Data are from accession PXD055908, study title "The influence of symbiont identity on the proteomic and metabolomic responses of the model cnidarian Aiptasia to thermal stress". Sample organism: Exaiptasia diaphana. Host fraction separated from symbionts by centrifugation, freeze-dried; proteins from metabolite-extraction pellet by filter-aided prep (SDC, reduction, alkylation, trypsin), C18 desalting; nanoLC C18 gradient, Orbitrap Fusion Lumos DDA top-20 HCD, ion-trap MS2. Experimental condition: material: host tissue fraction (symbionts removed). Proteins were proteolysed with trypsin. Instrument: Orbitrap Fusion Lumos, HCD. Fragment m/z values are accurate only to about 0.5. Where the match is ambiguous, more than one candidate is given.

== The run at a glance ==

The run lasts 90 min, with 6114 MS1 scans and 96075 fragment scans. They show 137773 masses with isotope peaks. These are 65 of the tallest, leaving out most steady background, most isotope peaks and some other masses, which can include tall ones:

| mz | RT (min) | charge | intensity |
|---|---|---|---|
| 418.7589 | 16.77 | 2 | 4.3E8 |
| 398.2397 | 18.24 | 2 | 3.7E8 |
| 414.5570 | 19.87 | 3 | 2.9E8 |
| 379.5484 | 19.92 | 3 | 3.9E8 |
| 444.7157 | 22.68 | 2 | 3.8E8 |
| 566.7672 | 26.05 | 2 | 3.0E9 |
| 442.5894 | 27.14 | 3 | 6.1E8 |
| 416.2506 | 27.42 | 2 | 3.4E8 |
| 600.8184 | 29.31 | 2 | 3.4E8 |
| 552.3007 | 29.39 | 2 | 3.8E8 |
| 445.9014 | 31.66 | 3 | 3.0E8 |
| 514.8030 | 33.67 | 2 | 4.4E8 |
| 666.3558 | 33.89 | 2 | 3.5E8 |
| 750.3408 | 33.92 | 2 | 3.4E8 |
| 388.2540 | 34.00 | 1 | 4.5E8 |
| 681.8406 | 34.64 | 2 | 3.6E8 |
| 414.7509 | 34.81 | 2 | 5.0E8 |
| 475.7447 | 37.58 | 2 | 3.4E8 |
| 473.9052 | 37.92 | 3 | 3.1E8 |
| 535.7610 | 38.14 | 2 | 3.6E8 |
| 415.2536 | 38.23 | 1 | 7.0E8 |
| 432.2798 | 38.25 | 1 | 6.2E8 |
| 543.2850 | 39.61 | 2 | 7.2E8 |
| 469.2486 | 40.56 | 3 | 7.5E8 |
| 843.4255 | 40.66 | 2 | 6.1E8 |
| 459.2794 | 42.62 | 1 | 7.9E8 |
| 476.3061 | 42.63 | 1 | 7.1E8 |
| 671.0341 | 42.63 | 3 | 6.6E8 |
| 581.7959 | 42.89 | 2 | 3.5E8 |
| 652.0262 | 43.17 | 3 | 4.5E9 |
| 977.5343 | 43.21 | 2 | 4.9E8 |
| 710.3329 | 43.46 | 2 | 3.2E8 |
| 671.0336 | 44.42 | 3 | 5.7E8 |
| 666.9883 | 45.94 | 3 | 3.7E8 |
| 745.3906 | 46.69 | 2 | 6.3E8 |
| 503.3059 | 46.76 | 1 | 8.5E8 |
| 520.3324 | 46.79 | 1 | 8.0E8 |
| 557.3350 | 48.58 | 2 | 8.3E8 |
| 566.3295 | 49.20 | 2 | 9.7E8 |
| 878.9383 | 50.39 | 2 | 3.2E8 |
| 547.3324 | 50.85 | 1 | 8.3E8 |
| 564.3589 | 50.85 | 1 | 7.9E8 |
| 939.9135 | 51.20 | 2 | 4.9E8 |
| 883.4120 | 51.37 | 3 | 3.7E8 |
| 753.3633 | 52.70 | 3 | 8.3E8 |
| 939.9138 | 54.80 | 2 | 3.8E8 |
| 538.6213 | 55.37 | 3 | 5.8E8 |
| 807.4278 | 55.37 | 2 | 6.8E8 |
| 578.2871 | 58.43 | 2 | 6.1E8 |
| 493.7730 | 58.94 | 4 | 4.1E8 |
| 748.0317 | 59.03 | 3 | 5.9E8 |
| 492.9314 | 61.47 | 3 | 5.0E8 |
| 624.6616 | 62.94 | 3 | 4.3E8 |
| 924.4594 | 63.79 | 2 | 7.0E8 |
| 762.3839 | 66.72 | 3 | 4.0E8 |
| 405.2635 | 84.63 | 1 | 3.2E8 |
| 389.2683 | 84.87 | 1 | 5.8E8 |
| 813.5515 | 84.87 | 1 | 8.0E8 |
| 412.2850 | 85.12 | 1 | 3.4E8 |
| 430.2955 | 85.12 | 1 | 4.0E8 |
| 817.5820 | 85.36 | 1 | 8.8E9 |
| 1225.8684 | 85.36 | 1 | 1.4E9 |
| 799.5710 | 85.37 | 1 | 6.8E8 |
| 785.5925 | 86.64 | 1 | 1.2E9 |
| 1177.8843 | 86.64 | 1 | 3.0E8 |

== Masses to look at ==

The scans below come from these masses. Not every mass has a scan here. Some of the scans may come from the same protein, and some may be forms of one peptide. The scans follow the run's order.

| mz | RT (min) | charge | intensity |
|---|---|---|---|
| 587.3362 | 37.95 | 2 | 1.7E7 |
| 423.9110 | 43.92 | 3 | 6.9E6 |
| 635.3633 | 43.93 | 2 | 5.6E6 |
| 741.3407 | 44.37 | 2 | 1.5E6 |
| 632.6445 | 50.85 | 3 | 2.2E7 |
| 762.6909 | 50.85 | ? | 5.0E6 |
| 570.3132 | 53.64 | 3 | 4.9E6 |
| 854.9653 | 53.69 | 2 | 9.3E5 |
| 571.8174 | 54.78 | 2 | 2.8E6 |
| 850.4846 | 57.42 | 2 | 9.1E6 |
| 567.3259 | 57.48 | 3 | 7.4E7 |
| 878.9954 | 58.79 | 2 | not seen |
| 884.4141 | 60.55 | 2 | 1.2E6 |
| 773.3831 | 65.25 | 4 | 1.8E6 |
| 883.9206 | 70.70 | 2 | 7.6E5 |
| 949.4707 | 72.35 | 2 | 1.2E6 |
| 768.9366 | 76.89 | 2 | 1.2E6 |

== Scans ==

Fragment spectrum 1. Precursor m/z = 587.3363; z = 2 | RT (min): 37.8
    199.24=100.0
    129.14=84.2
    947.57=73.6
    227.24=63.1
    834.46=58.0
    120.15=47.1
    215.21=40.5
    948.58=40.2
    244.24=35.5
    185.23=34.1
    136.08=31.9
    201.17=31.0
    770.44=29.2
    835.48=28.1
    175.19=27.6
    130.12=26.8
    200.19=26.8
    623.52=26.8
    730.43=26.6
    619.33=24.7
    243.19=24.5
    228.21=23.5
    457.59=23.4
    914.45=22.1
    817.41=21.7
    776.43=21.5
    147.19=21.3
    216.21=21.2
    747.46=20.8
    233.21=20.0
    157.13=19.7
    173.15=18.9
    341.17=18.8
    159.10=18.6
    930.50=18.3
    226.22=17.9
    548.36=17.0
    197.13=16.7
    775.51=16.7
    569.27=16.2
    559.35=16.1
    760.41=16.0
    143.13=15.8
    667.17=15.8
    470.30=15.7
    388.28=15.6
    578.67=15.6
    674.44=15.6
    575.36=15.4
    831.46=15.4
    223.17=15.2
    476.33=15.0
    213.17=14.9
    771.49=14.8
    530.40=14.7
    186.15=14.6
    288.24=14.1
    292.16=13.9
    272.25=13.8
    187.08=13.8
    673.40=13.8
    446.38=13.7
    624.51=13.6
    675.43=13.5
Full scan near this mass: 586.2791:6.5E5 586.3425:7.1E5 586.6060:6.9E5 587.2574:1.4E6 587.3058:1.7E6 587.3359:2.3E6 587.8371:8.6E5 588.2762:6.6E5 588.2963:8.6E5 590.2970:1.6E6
Interpretation: LILSQAC[Carbamidomethyl]LGAK (confidence 99%)
From: Nucleoplasmin-like protein ANO39 (A0A913X038)
Explained peaks: y1-H2O = 129.14, y1 = 147.19, a2 = 199.24, b2 = 227.24, y4 = 388.28, y5 = 548.36, parent-H2O++ = 578.67, y6 = 619.33, y7-NH3 = 730.43, y7 = 747.46, y8-NH3 = 817.41, y8 = 834.46, y8 isotope = 835.48, y9-NH3 = 930.50, y9 = 947.57, y9 isotope = 948.58

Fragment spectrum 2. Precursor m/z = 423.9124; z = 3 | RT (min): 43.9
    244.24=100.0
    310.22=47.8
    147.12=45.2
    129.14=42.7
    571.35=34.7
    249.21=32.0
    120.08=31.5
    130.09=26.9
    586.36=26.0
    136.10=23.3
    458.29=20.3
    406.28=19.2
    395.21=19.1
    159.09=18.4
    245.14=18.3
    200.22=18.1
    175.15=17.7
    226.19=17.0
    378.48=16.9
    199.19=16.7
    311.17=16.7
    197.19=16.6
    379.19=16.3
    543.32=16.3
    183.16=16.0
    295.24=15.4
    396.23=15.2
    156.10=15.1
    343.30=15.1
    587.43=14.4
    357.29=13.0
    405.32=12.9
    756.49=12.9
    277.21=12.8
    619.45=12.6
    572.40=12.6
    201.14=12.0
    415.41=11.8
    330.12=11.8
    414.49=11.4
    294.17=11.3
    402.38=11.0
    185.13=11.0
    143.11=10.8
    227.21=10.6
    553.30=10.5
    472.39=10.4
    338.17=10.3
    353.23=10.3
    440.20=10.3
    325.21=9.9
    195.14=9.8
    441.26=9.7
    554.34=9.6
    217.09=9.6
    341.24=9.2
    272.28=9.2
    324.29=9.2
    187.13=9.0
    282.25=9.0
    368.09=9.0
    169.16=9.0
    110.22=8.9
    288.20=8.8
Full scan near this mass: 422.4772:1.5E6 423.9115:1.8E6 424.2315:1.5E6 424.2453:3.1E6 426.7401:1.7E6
Interpretation: KAEEILGWVPK (confidence 95%)
From: GDP-mannose 4,6 dehydratase (A0A913XDI6)
Explained peaks: y1-H2O = 129.14, y1 = 147.12, immonium W = 159.09, b2-NH3 = 183.16, b2 = 200.22, y2-H2O = 226.19, y2 = 244.24, y3 = 343.30, b4 = 458.29, b5-H2O or b10-H2O++ = 553.30, b5 or y10++ = 571.35, y5 = 586.36

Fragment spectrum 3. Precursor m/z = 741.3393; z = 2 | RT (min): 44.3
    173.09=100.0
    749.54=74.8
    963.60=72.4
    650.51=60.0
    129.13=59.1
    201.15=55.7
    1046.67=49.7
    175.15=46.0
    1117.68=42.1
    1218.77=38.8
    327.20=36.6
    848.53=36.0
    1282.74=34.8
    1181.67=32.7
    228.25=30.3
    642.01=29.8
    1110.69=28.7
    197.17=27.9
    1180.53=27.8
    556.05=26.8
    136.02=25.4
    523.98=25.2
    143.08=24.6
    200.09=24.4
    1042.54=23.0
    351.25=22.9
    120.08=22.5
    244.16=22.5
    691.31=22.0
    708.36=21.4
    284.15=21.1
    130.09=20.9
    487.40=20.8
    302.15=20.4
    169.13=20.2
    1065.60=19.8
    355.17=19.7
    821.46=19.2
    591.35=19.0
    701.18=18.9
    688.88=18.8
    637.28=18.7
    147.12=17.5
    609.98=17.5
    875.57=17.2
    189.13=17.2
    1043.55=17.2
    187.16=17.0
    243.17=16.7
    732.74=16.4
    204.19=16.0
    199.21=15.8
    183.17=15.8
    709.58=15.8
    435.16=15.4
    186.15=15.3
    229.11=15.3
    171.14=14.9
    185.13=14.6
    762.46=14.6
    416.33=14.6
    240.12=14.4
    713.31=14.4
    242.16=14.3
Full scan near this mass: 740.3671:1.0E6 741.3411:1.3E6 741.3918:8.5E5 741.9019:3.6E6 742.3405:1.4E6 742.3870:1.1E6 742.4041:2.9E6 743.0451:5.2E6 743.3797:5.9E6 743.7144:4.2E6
Interpretation: STIDDEIDNQFGK (confidence 99%)
From: Uncharacterized protein (A0A913XE78)
Explained peaks: immonium F = 120.08, y1-H2O = 129.13, y1 = 147.12, b2-H2O = 171.14, y2-H2O = 186.15, y2-NH3 = 187.16, b2 = 189.13, y2 = 204.19, b3-H2O = 284.15, b3 = 302.15, y3 = 351.25, y6-NH3 = 691.31, y6 = 708.36, y7 = 821.46, y9 = 1065.60, y10 = 1180.53

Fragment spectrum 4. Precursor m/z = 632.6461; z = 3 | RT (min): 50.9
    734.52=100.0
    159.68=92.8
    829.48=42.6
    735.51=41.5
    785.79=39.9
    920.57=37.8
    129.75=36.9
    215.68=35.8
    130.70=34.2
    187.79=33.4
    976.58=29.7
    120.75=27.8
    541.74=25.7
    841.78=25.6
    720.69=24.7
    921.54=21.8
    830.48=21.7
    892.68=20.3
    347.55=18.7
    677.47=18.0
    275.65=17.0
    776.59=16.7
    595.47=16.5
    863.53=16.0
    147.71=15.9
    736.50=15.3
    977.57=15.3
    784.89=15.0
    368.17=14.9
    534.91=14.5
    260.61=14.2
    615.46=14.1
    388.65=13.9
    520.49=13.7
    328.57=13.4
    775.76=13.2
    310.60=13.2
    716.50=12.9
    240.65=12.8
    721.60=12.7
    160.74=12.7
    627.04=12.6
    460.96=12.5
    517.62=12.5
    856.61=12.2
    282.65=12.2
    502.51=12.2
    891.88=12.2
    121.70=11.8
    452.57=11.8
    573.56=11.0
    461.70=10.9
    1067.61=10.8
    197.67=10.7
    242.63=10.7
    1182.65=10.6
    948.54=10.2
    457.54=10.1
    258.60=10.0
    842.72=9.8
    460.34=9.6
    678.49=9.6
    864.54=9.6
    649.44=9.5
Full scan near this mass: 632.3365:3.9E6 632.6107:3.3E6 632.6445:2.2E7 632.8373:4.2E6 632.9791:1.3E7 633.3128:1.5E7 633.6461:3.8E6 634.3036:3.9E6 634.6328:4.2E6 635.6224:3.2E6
Interpretation: [Acetyl]-ATLEKEDFWGC[Carbamidomethyl]ELKK (confidence 99%)
From: Nucleoplasmin-like protein ANO39 (A0A913X038)
Explained peaks: y7++ = 460.96, parent-H2O+++ = 627.04, y5 = 677.47, y5 isotope = 678.49, y6-H2O = 716.50, y11++ = 720.69, y6 = 734.52, y6 isotope = 735.51, y12++ = 784.89, b7 = 829.48, b7 isotope = 830.48, y13++ = 841.78, y7 = 920.57, y7 isotope = 921.54, b8 = 976.58, b8 isotope = 977.57, y8 = 1067.61, y9 = 1182.65

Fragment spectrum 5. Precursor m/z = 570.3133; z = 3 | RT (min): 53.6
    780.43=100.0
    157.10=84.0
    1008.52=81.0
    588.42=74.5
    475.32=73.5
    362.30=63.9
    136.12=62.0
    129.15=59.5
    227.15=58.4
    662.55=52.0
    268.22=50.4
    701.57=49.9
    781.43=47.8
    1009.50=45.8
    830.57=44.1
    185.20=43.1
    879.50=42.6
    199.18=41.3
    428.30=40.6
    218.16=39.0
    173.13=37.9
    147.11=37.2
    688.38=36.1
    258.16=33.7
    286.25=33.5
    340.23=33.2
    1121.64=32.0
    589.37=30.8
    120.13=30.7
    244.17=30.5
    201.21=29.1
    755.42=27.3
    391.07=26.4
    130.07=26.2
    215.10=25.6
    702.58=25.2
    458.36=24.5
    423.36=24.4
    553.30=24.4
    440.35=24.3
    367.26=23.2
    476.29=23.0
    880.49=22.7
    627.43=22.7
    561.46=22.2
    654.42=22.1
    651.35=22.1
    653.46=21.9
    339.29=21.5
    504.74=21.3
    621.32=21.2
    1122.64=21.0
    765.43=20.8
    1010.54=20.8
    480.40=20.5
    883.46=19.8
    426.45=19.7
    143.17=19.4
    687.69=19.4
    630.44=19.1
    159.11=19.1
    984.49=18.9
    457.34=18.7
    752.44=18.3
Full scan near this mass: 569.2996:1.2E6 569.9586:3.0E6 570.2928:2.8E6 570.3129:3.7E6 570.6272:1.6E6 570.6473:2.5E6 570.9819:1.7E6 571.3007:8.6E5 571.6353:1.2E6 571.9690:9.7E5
Interpretation: YYRPAEVELLLGSAK (confidence 99%)
From: GDP-mannose 4,6 dehydratase (A0A913XDI6)
Explained peaks: y1-H2O = 129.15, immonium Y = 136.12, y1 = 147.11, y2-NH3 = 201.21, y2 = 218.16, y4 = 362.30, b6++ = 391.07, b7++ = 440.35, y5-H2O = 457.34, y5-NH3 = 458.36, y5 = 475.32, y5 isotope = 476.29, b8++ = 504.74, b9++ = 561.46, y6 = 588.42, y6 isotope = 589.37, b5 = 651.35, y7 = 701.57, y7 isotope = 702.58, a6 = 752.44, b6 = 780.43, b6 isotope = 781.43, y8 = 830.57, b7 = 879.50, b7 isotope = 880.49, b8 = 1008.52, b8 isotope = 1009.50, b9 = 1121.64, b9 isotope = 1122.64

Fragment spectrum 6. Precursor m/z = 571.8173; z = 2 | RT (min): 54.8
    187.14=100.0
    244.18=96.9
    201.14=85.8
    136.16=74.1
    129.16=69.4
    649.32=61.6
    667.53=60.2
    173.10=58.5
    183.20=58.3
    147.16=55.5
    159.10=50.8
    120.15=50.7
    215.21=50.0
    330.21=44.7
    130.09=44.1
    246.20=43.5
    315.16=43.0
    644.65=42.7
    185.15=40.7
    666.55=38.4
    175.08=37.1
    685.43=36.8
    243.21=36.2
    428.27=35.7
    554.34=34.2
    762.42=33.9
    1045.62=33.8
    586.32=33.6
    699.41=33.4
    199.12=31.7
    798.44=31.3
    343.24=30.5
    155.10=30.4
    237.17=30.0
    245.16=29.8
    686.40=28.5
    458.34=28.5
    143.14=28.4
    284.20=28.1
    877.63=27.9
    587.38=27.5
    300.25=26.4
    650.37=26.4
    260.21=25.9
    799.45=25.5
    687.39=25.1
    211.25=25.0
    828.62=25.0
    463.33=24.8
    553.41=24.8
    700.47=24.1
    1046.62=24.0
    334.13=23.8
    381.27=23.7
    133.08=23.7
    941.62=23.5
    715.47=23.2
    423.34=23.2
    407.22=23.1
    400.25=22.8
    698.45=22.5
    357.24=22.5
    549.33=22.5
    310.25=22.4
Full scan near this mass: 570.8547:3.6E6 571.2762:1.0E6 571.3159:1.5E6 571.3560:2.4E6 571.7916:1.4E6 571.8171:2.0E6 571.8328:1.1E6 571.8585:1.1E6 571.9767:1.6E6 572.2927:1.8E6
Interpretation: AEEILGWVPK as its M+1 isotope (confidence 99%)
From: GDP-mannose 4,6 dehydratase (A0A913XDI6)
Explained peaks: y1-H2O = 129.16, y1 = 147.16, immonium W = 159.10, a2 = 173.10, b2-H2O = 183.20, b2 = 201.14, y2 = 244.18, b3 = 330.21, y3 = 343.24, y5 = 586.32, y6 = 699.41, y8 = 941.62

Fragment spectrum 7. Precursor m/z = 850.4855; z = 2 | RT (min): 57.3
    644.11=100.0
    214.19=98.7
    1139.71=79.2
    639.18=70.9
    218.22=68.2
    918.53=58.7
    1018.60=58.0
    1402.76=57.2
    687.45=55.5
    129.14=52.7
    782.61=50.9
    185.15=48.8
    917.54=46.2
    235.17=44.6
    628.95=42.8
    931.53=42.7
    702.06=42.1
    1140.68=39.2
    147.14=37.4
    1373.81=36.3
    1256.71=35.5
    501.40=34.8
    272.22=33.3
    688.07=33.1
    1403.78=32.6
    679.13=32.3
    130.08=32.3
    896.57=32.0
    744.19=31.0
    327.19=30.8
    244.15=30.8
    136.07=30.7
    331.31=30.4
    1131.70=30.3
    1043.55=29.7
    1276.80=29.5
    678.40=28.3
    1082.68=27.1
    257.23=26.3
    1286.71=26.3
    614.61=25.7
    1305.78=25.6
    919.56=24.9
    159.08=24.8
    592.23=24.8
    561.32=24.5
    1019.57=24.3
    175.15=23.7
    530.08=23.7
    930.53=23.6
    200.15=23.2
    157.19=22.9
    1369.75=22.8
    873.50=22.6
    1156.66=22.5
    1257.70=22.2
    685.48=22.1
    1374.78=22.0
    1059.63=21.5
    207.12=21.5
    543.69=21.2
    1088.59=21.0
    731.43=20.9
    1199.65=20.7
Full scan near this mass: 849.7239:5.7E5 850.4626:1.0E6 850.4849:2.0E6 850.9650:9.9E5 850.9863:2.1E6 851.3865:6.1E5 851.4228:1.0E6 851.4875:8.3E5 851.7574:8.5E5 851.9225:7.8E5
Interpretation: VNLPHGWNPALGLIAK (confidence 99%)
From: Uncharacterized protein (A0A913XLF7)
Explained peaks: y1-H2O = 129.14, y1 = 147.14, immonium W = 159.08, y2-H2O = 200.15, b2 = 214.19, y2 = 218.22, b3 = 327.19, y3 = 331.31, y5 = 501.40, b5 = 561.32, y6 = 614.61, b12++ = 628.95, y12++ = 639.18, y7 = 685.48, y13++ = 687.45, y14++ = 744.19, y8 = 782.61, y9 = 896.57, b8 = 918.53, b8 isotope = 919.56, y10 = 1082.68, y11 = 1139.71, y11 isotope = 1140.68, b11 = 1199.65, b12 = 1256.71, b12 isotope = 1257.70, y12 = 1276.80, b13 = 1369.75, y13 = 1373.81, y13 isotope = 1374.78

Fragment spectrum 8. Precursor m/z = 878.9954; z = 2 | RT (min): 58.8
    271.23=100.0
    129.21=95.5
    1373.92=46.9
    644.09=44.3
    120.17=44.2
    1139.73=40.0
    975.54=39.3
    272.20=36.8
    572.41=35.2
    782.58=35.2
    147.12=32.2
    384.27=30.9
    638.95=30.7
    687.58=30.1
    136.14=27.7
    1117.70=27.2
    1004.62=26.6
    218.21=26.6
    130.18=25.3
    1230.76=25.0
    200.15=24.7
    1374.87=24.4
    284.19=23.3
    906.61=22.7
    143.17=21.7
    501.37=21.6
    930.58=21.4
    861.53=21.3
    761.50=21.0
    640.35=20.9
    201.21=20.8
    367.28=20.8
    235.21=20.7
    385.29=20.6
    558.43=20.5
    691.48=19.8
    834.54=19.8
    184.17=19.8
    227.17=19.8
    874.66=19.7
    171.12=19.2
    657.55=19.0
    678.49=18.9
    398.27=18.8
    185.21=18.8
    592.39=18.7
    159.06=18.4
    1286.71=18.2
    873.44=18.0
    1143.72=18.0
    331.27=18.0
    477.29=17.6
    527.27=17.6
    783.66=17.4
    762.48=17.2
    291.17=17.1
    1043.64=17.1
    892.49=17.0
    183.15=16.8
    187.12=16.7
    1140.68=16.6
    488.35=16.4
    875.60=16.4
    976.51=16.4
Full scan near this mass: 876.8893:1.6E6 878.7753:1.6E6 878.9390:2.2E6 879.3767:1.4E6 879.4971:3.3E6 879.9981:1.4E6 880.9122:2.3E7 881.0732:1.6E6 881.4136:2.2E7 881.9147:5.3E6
Compared with scan 7, this peptide measures about 57.02 Da heavier. Recurring here: that scan's y2, y3, y5, y8, y11, y12++, y13 and y13++. Shifted by that mass: scan 7's b2 to 271.23, b3 to 384.27, b8 to 975.54.
Interpretation: [Carbamidomethyl]-VNLPHGWNPALGLIAK (confidence 55%) or another sequence or form (confidence 45%)
From: Uncharacterized protein (A0A913XLF7), if the peptide is right
Explained peaks: a1 = 129.21, y1 = 147.12, immonium W = 159.06, y2-H2O = 200.15, y2 = 218.21, b2 = 271.23, y3 = 331.27, b3-NH3 = 367.28, b3 = 384.27, b8++ = 488.35, y5 = 501.37, b10++ = 572.41, y12++ = 638.95, b12++ or b6-H2O = 657.55, y13++ = 687.58, y8 = 782.58, y8 isotope = 783.66, b7 = 861.53, b8 = 975.54, b8 isotope = 976.51, y11 = 1139.73, y11 isotope = 1140.68, b10 = 1143.72, y13 = 1373.92, y13 isotope = 1374.87

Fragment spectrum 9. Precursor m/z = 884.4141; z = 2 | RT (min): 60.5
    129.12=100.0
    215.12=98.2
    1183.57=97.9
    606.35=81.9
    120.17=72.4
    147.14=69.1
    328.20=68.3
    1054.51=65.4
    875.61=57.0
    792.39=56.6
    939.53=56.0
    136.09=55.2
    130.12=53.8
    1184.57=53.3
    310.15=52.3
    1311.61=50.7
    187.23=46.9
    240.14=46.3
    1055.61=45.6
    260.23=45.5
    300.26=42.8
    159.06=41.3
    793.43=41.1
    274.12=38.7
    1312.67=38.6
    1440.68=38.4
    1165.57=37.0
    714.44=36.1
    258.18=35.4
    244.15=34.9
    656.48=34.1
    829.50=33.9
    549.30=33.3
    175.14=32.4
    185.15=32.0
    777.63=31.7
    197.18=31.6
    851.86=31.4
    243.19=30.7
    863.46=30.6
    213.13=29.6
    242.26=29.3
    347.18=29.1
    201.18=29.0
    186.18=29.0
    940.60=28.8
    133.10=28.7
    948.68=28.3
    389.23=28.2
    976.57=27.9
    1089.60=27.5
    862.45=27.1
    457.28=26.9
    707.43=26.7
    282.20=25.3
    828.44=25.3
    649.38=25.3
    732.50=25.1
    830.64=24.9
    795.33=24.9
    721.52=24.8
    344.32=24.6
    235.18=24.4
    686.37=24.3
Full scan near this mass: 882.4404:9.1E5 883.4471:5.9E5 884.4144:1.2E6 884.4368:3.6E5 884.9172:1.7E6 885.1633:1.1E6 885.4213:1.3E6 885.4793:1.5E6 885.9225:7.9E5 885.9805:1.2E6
Compared with scan 4, the neutral mass is about 128.10 Da lighter. The peaks in common include scan 4's b7 and b8. Shifted by that mass: that scan's y5 to 549.30 (y4 here), y6 to 606.35 (y5 here), y7 to 792.39 (y6 here), y8 to 939.53 (y7 here), y9 to 1054.51 (y8 here).
Interpretation: [Acetyl]-ATLEKEDFWGC[Carbamidomethyl]ELK (confidence 99%)
From: Nucleoplasmin-like protein ANO39 (A0A913X038)
Explained peaks: immonium F = 120.17, y1-H2O = 129.12, y1 = 147.14, immonium W = 159.06, a2 = 187.23, b2-H2O = 197.18, b2 = 215.12, y2-H2O = 242.26, y2 = 260.23, a3 = 300.26, b3-H2O = 310.15, b3 = 328.20, y3 = 389.23, b4 = 457.28, y4 = 549.30, y5 = 606.35, y10++ = 656.48, a6 = 686.37, b6 = 714.44, y12++ = 777.63, y6 = 792.39, b7 = 829.50, parent-H2O++ = 875.61, y7 = 939.53, y7 isotope = 940.60, b8 = 976.57, y8 = 1054.51, y8 isotope = 1055.61, y9 = 1183.57, y9 isotope = 1184.57, y10 = 1311.61, y10 isotope = 1312.67, y11 = 1440.68

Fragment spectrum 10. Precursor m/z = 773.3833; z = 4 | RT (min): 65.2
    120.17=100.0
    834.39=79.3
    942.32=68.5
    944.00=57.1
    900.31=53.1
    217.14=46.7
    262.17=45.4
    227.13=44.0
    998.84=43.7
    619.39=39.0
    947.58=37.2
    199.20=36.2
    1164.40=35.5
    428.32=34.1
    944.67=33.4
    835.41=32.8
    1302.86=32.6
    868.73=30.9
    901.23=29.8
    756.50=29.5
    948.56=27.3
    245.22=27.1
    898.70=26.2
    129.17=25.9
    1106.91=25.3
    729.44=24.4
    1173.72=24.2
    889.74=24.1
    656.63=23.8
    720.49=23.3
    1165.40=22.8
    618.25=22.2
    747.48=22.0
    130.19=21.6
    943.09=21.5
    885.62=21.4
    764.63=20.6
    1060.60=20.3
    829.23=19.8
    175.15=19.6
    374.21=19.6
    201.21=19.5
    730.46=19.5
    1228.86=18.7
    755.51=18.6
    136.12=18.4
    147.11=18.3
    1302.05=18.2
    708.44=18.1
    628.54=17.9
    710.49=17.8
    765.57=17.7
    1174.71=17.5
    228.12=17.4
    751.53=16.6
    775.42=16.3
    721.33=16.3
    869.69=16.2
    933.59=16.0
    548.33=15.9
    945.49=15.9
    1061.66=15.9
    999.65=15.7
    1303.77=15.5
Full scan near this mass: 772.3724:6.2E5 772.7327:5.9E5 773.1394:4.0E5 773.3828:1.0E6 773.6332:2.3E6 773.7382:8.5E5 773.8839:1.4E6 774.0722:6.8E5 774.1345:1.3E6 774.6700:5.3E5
Relative to scan 1, this peptide measures about 1916.85 Da heavier. Recurring here: scan 1's y1, y5, y6, y7, y8 and y9.
Interpretation: FNPEFEDSELSEVEHKLILSQAC[Carbamidomethyl]LGAK (confidence 99%)
From: Nucleoplasmin-like protein ANO39 (A0A913X038)
Explained peaks: immonium F = 120.17, y1-H2O = 129.17, y1 = 147.11, y2-NH3 = 201.21, b2 = 262.17, y7++ = 374.21, y5 = 548.33, b5-NH3 = 618.25, y6 = 619.39, y17+++ = 628.54, y7-H2O = 729.44, y7 = 747.48, y8 = 834.39, y8 isotope = 835.41, y23+++ = 868.73, y16-H2O++ = 889.74, y16++ = 898.70, y17++ = 942.32, y25+++ = 944.00, y9 = 947.58, y9 isotope = 948.56, y18++ = 998.84, y10 = 1060.60, y10 isotope = 1061.66, y20++ = 1106.91, y21++ = 1164.40, y11 = 1173.72, y11 isotope = 1174.71, y22++ = 1228.86, y23++ or y12 = 1302.05

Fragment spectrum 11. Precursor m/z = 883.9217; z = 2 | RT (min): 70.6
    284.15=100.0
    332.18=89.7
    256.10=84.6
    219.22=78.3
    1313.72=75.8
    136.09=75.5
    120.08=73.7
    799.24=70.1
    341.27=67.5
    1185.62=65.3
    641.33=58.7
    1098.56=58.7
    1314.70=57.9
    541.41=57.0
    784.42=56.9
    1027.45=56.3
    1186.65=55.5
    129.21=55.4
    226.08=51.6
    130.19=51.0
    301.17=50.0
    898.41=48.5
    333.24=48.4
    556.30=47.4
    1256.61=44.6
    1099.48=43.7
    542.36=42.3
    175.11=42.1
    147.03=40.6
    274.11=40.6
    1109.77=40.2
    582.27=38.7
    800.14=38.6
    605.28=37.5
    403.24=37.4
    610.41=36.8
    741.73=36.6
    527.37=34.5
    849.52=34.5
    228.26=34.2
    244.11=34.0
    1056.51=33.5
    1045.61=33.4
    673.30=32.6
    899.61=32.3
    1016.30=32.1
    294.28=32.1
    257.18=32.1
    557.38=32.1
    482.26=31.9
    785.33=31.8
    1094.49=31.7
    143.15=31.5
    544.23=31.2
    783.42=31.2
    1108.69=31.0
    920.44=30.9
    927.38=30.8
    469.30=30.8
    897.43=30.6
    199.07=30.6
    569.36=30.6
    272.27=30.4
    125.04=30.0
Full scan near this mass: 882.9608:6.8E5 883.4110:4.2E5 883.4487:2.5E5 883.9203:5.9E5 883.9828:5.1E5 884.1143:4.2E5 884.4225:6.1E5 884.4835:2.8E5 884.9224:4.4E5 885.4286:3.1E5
Interpretation: GLPWGASAEDVQDFFK (confidence 99%)
From: RRM domain-containing protein (A0A913WTI1)
Explained peaks: immonium F = 120.08, a2 = 143.15, y1 = 147.03, y2 = 294.28, y4 = 556.30, b6 = 582.27, y6 = 783.42, y7 = 898.41, y7 isotope = 899.61, y8 = 1027.45, y9 = 1098.56, y9 isotope = 1099.48, y10 = 1185.62, y10 isotope = 1186.65, y11 = 1256.61, y12 = 1313.72, y12 isotope = 1314.70

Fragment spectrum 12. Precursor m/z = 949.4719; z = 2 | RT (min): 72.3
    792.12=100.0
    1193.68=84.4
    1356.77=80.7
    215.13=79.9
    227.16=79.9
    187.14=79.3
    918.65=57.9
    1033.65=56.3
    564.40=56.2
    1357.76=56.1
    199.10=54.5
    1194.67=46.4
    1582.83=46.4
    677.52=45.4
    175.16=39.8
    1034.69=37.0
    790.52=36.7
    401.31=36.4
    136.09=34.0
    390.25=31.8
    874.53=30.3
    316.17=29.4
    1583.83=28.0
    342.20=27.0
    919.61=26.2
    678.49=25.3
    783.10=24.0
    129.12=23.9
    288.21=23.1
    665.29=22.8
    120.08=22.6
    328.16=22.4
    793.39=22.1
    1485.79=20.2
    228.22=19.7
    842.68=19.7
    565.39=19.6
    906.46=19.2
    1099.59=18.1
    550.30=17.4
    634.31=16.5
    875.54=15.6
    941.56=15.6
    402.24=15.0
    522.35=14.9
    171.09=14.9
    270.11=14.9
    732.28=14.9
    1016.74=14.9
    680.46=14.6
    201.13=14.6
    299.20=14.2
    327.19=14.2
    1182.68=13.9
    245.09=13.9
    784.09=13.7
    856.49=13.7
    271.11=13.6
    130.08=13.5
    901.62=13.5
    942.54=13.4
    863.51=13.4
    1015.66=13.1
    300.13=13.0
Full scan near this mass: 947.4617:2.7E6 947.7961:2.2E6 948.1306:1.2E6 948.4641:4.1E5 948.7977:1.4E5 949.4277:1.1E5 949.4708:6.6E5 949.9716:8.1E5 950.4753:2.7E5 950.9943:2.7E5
Interpretation: DVTPEYC[Carbamidomethyl]DQLLYLIR (confidence 99%)
From: Gasdermin pore forming domain-containing protein (A0A913XUF5)
Explained peaks: immonium Y = 136.09, y1 = 175.16, a2 = 187.14, b2 = 215.13, y2 or a3 = 288.21, b3-NH3 = 299.20, b3 = 316.17, y3 = 401.31, y4 = 564.40, y4 isotope = 565.39, y5 = 677.52, y5 isotope = 678.49, y12-H2O++ = 783.10, y6 = 790.52, y12++ = 792.12, y13++ = 842.68, y7-NH3 = 901.62, y7 = 918.65, y7 isotope = 919.61, y8-H2O = 1015.66, y8 = 1033.65, y8 isotope = 1034.69, y9 = 1193.68, y9 isotope = 1194.67, y10 = 1356.77, y10 isotope = 1357.76, y11 = 1485.79, y12 = 1582.83, y12 isotope = 1583.83

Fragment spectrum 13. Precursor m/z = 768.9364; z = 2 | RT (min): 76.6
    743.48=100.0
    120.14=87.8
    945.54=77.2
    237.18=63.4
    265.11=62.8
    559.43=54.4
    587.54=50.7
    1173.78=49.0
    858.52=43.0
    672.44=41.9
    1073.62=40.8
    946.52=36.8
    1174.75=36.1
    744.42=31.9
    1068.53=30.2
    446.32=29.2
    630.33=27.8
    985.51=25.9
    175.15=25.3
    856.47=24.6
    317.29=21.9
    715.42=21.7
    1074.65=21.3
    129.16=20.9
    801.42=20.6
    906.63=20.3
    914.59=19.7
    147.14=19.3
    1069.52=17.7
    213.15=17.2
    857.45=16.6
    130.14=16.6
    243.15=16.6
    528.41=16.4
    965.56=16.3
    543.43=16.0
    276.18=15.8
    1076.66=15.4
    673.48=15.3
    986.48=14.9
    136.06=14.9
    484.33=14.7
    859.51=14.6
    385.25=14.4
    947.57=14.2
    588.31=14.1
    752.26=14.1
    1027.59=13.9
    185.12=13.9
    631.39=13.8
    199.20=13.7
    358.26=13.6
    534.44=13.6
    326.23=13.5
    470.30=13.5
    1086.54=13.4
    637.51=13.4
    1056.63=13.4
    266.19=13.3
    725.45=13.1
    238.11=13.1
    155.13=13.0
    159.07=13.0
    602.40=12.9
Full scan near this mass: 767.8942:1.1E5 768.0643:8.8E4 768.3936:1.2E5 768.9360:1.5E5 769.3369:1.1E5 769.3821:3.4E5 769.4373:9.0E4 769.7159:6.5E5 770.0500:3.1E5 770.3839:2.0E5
Interpretation: TYVPGLTDFVALIK (confidence 75%) or another sequence or form (confidence 25%)
From: Uncharacterized protein (A0A913XE78), if the peptide is right
Explained peaks: immonium F = 120.14, y1-H2O = 129.16, immonium Y = 136.06, y1 = 147.14, a2 = 237.18, y2-NH3 = 243.15, b2 = 265.11, y5 = 543.43, y11++ = 587.54, y6-H2O = 672.44, y6-H2O isotope = 673.48, y8 = 906.63, y10 = 1076.66, y11 = 1173.78, y11 isotope = 1174.75

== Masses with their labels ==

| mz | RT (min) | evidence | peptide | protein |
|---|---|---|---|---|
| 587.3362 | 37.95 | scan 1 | LILSQAC[Carbamidomethyl]LGAK | Nucleoplasmin-like protein ANO39 (A0A913X038) |
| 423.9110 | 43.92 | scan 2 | KAEEILGWVPK | GDP-mannose 4,6 dehydratase (A0A913XDI6) |
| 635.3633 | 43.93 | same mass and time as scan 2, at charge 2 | KAEEILGWVPK | GDP-mannose 4,6 dehydratase (A0A913XDI6) |
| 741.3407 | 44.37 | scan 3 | STIDDEIDNQFGK | Uncharacterized protein (A0A913XE78) |
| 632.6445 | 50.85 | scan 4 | [Acetyl]-ATLEKEDFWGC[Carbamidomethyl]ELKK | Nucleoplasmin-like protein ANO39 (A0A913X038) |
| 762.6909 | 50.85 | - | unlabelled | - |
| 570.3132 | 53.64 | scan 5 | YYRPAEVELLLGSAK | GDP-mannose 4,6 dehydratase (A0A913XDI6) |
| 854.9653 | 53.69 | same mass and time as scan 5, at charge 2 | YYRPAEVELLLGSAK | GDP-mannose 4,6 dehydratase (A0A913XDI6) |
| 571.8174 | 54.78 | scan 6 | AEEILGWVPK as its M+1 isotope | GDP-mannose 4,6 dehydratase (A0A913XDI6) |
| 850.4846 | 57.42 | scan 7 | VNLPHGWNPALGLIAK | Uncharacterized protein (A0A913XLF7) |
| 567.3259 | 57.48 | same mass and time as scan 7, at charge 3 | VNLPHGWNPALGLIAK | Uncharacterized protein (A0A913XLF7) |
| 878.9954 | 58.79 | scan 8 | [Carbamidomethyl]-VNLPHGWNPALGLIAK (uncertain) | Uncharacterized protein (A0A913XLF7), if the peptide is right |
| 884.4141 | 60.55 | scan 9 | [Acetyl]-ATLEKEDFWGC[Carbamidomethyl]ELK | Nucleoplasmin-like protein ANO39 (A0A913X038) |
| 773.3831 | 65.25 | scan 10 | FNPEFEDSELSEVEHKLILSQAC[Carbamidomethyl]LGAK | Nucleoplasmin-like protein ANO39 (A0A913X038) |
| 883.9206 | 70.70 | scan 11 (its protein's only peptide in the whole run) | GLPWGASAEDVQDFFK | RRM domain-containing protein (A0A913WTI1) (rests on one peptide) |
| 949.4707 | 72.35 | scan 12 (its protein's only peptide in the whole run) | DVTPEYC[Carbamidomethyl]DQLLYLIR | Gasdermin pore forming domain-containing protein (A0A913XUF5) (rests on one peptide) |
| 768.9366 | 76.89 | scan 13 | TYVPGLTDFVALIK (uncertain) | Uncharacterized protein (A0A913XE78), if the peptide is right |

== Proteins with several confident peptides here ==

- Scans 1, 4, 9 and 10: 4 peptides of Nucleoplasmin-like protein ANO39 (A0A913X038). These scans cover residues 2-16 and 23-49 of its 344 residues.
- Scans 2, 5 and 6: 3 peptides of GDP-mannose 4,6 dehydratase (A0A913XDI6). These scans cover residues 309-334 of its 358 residues.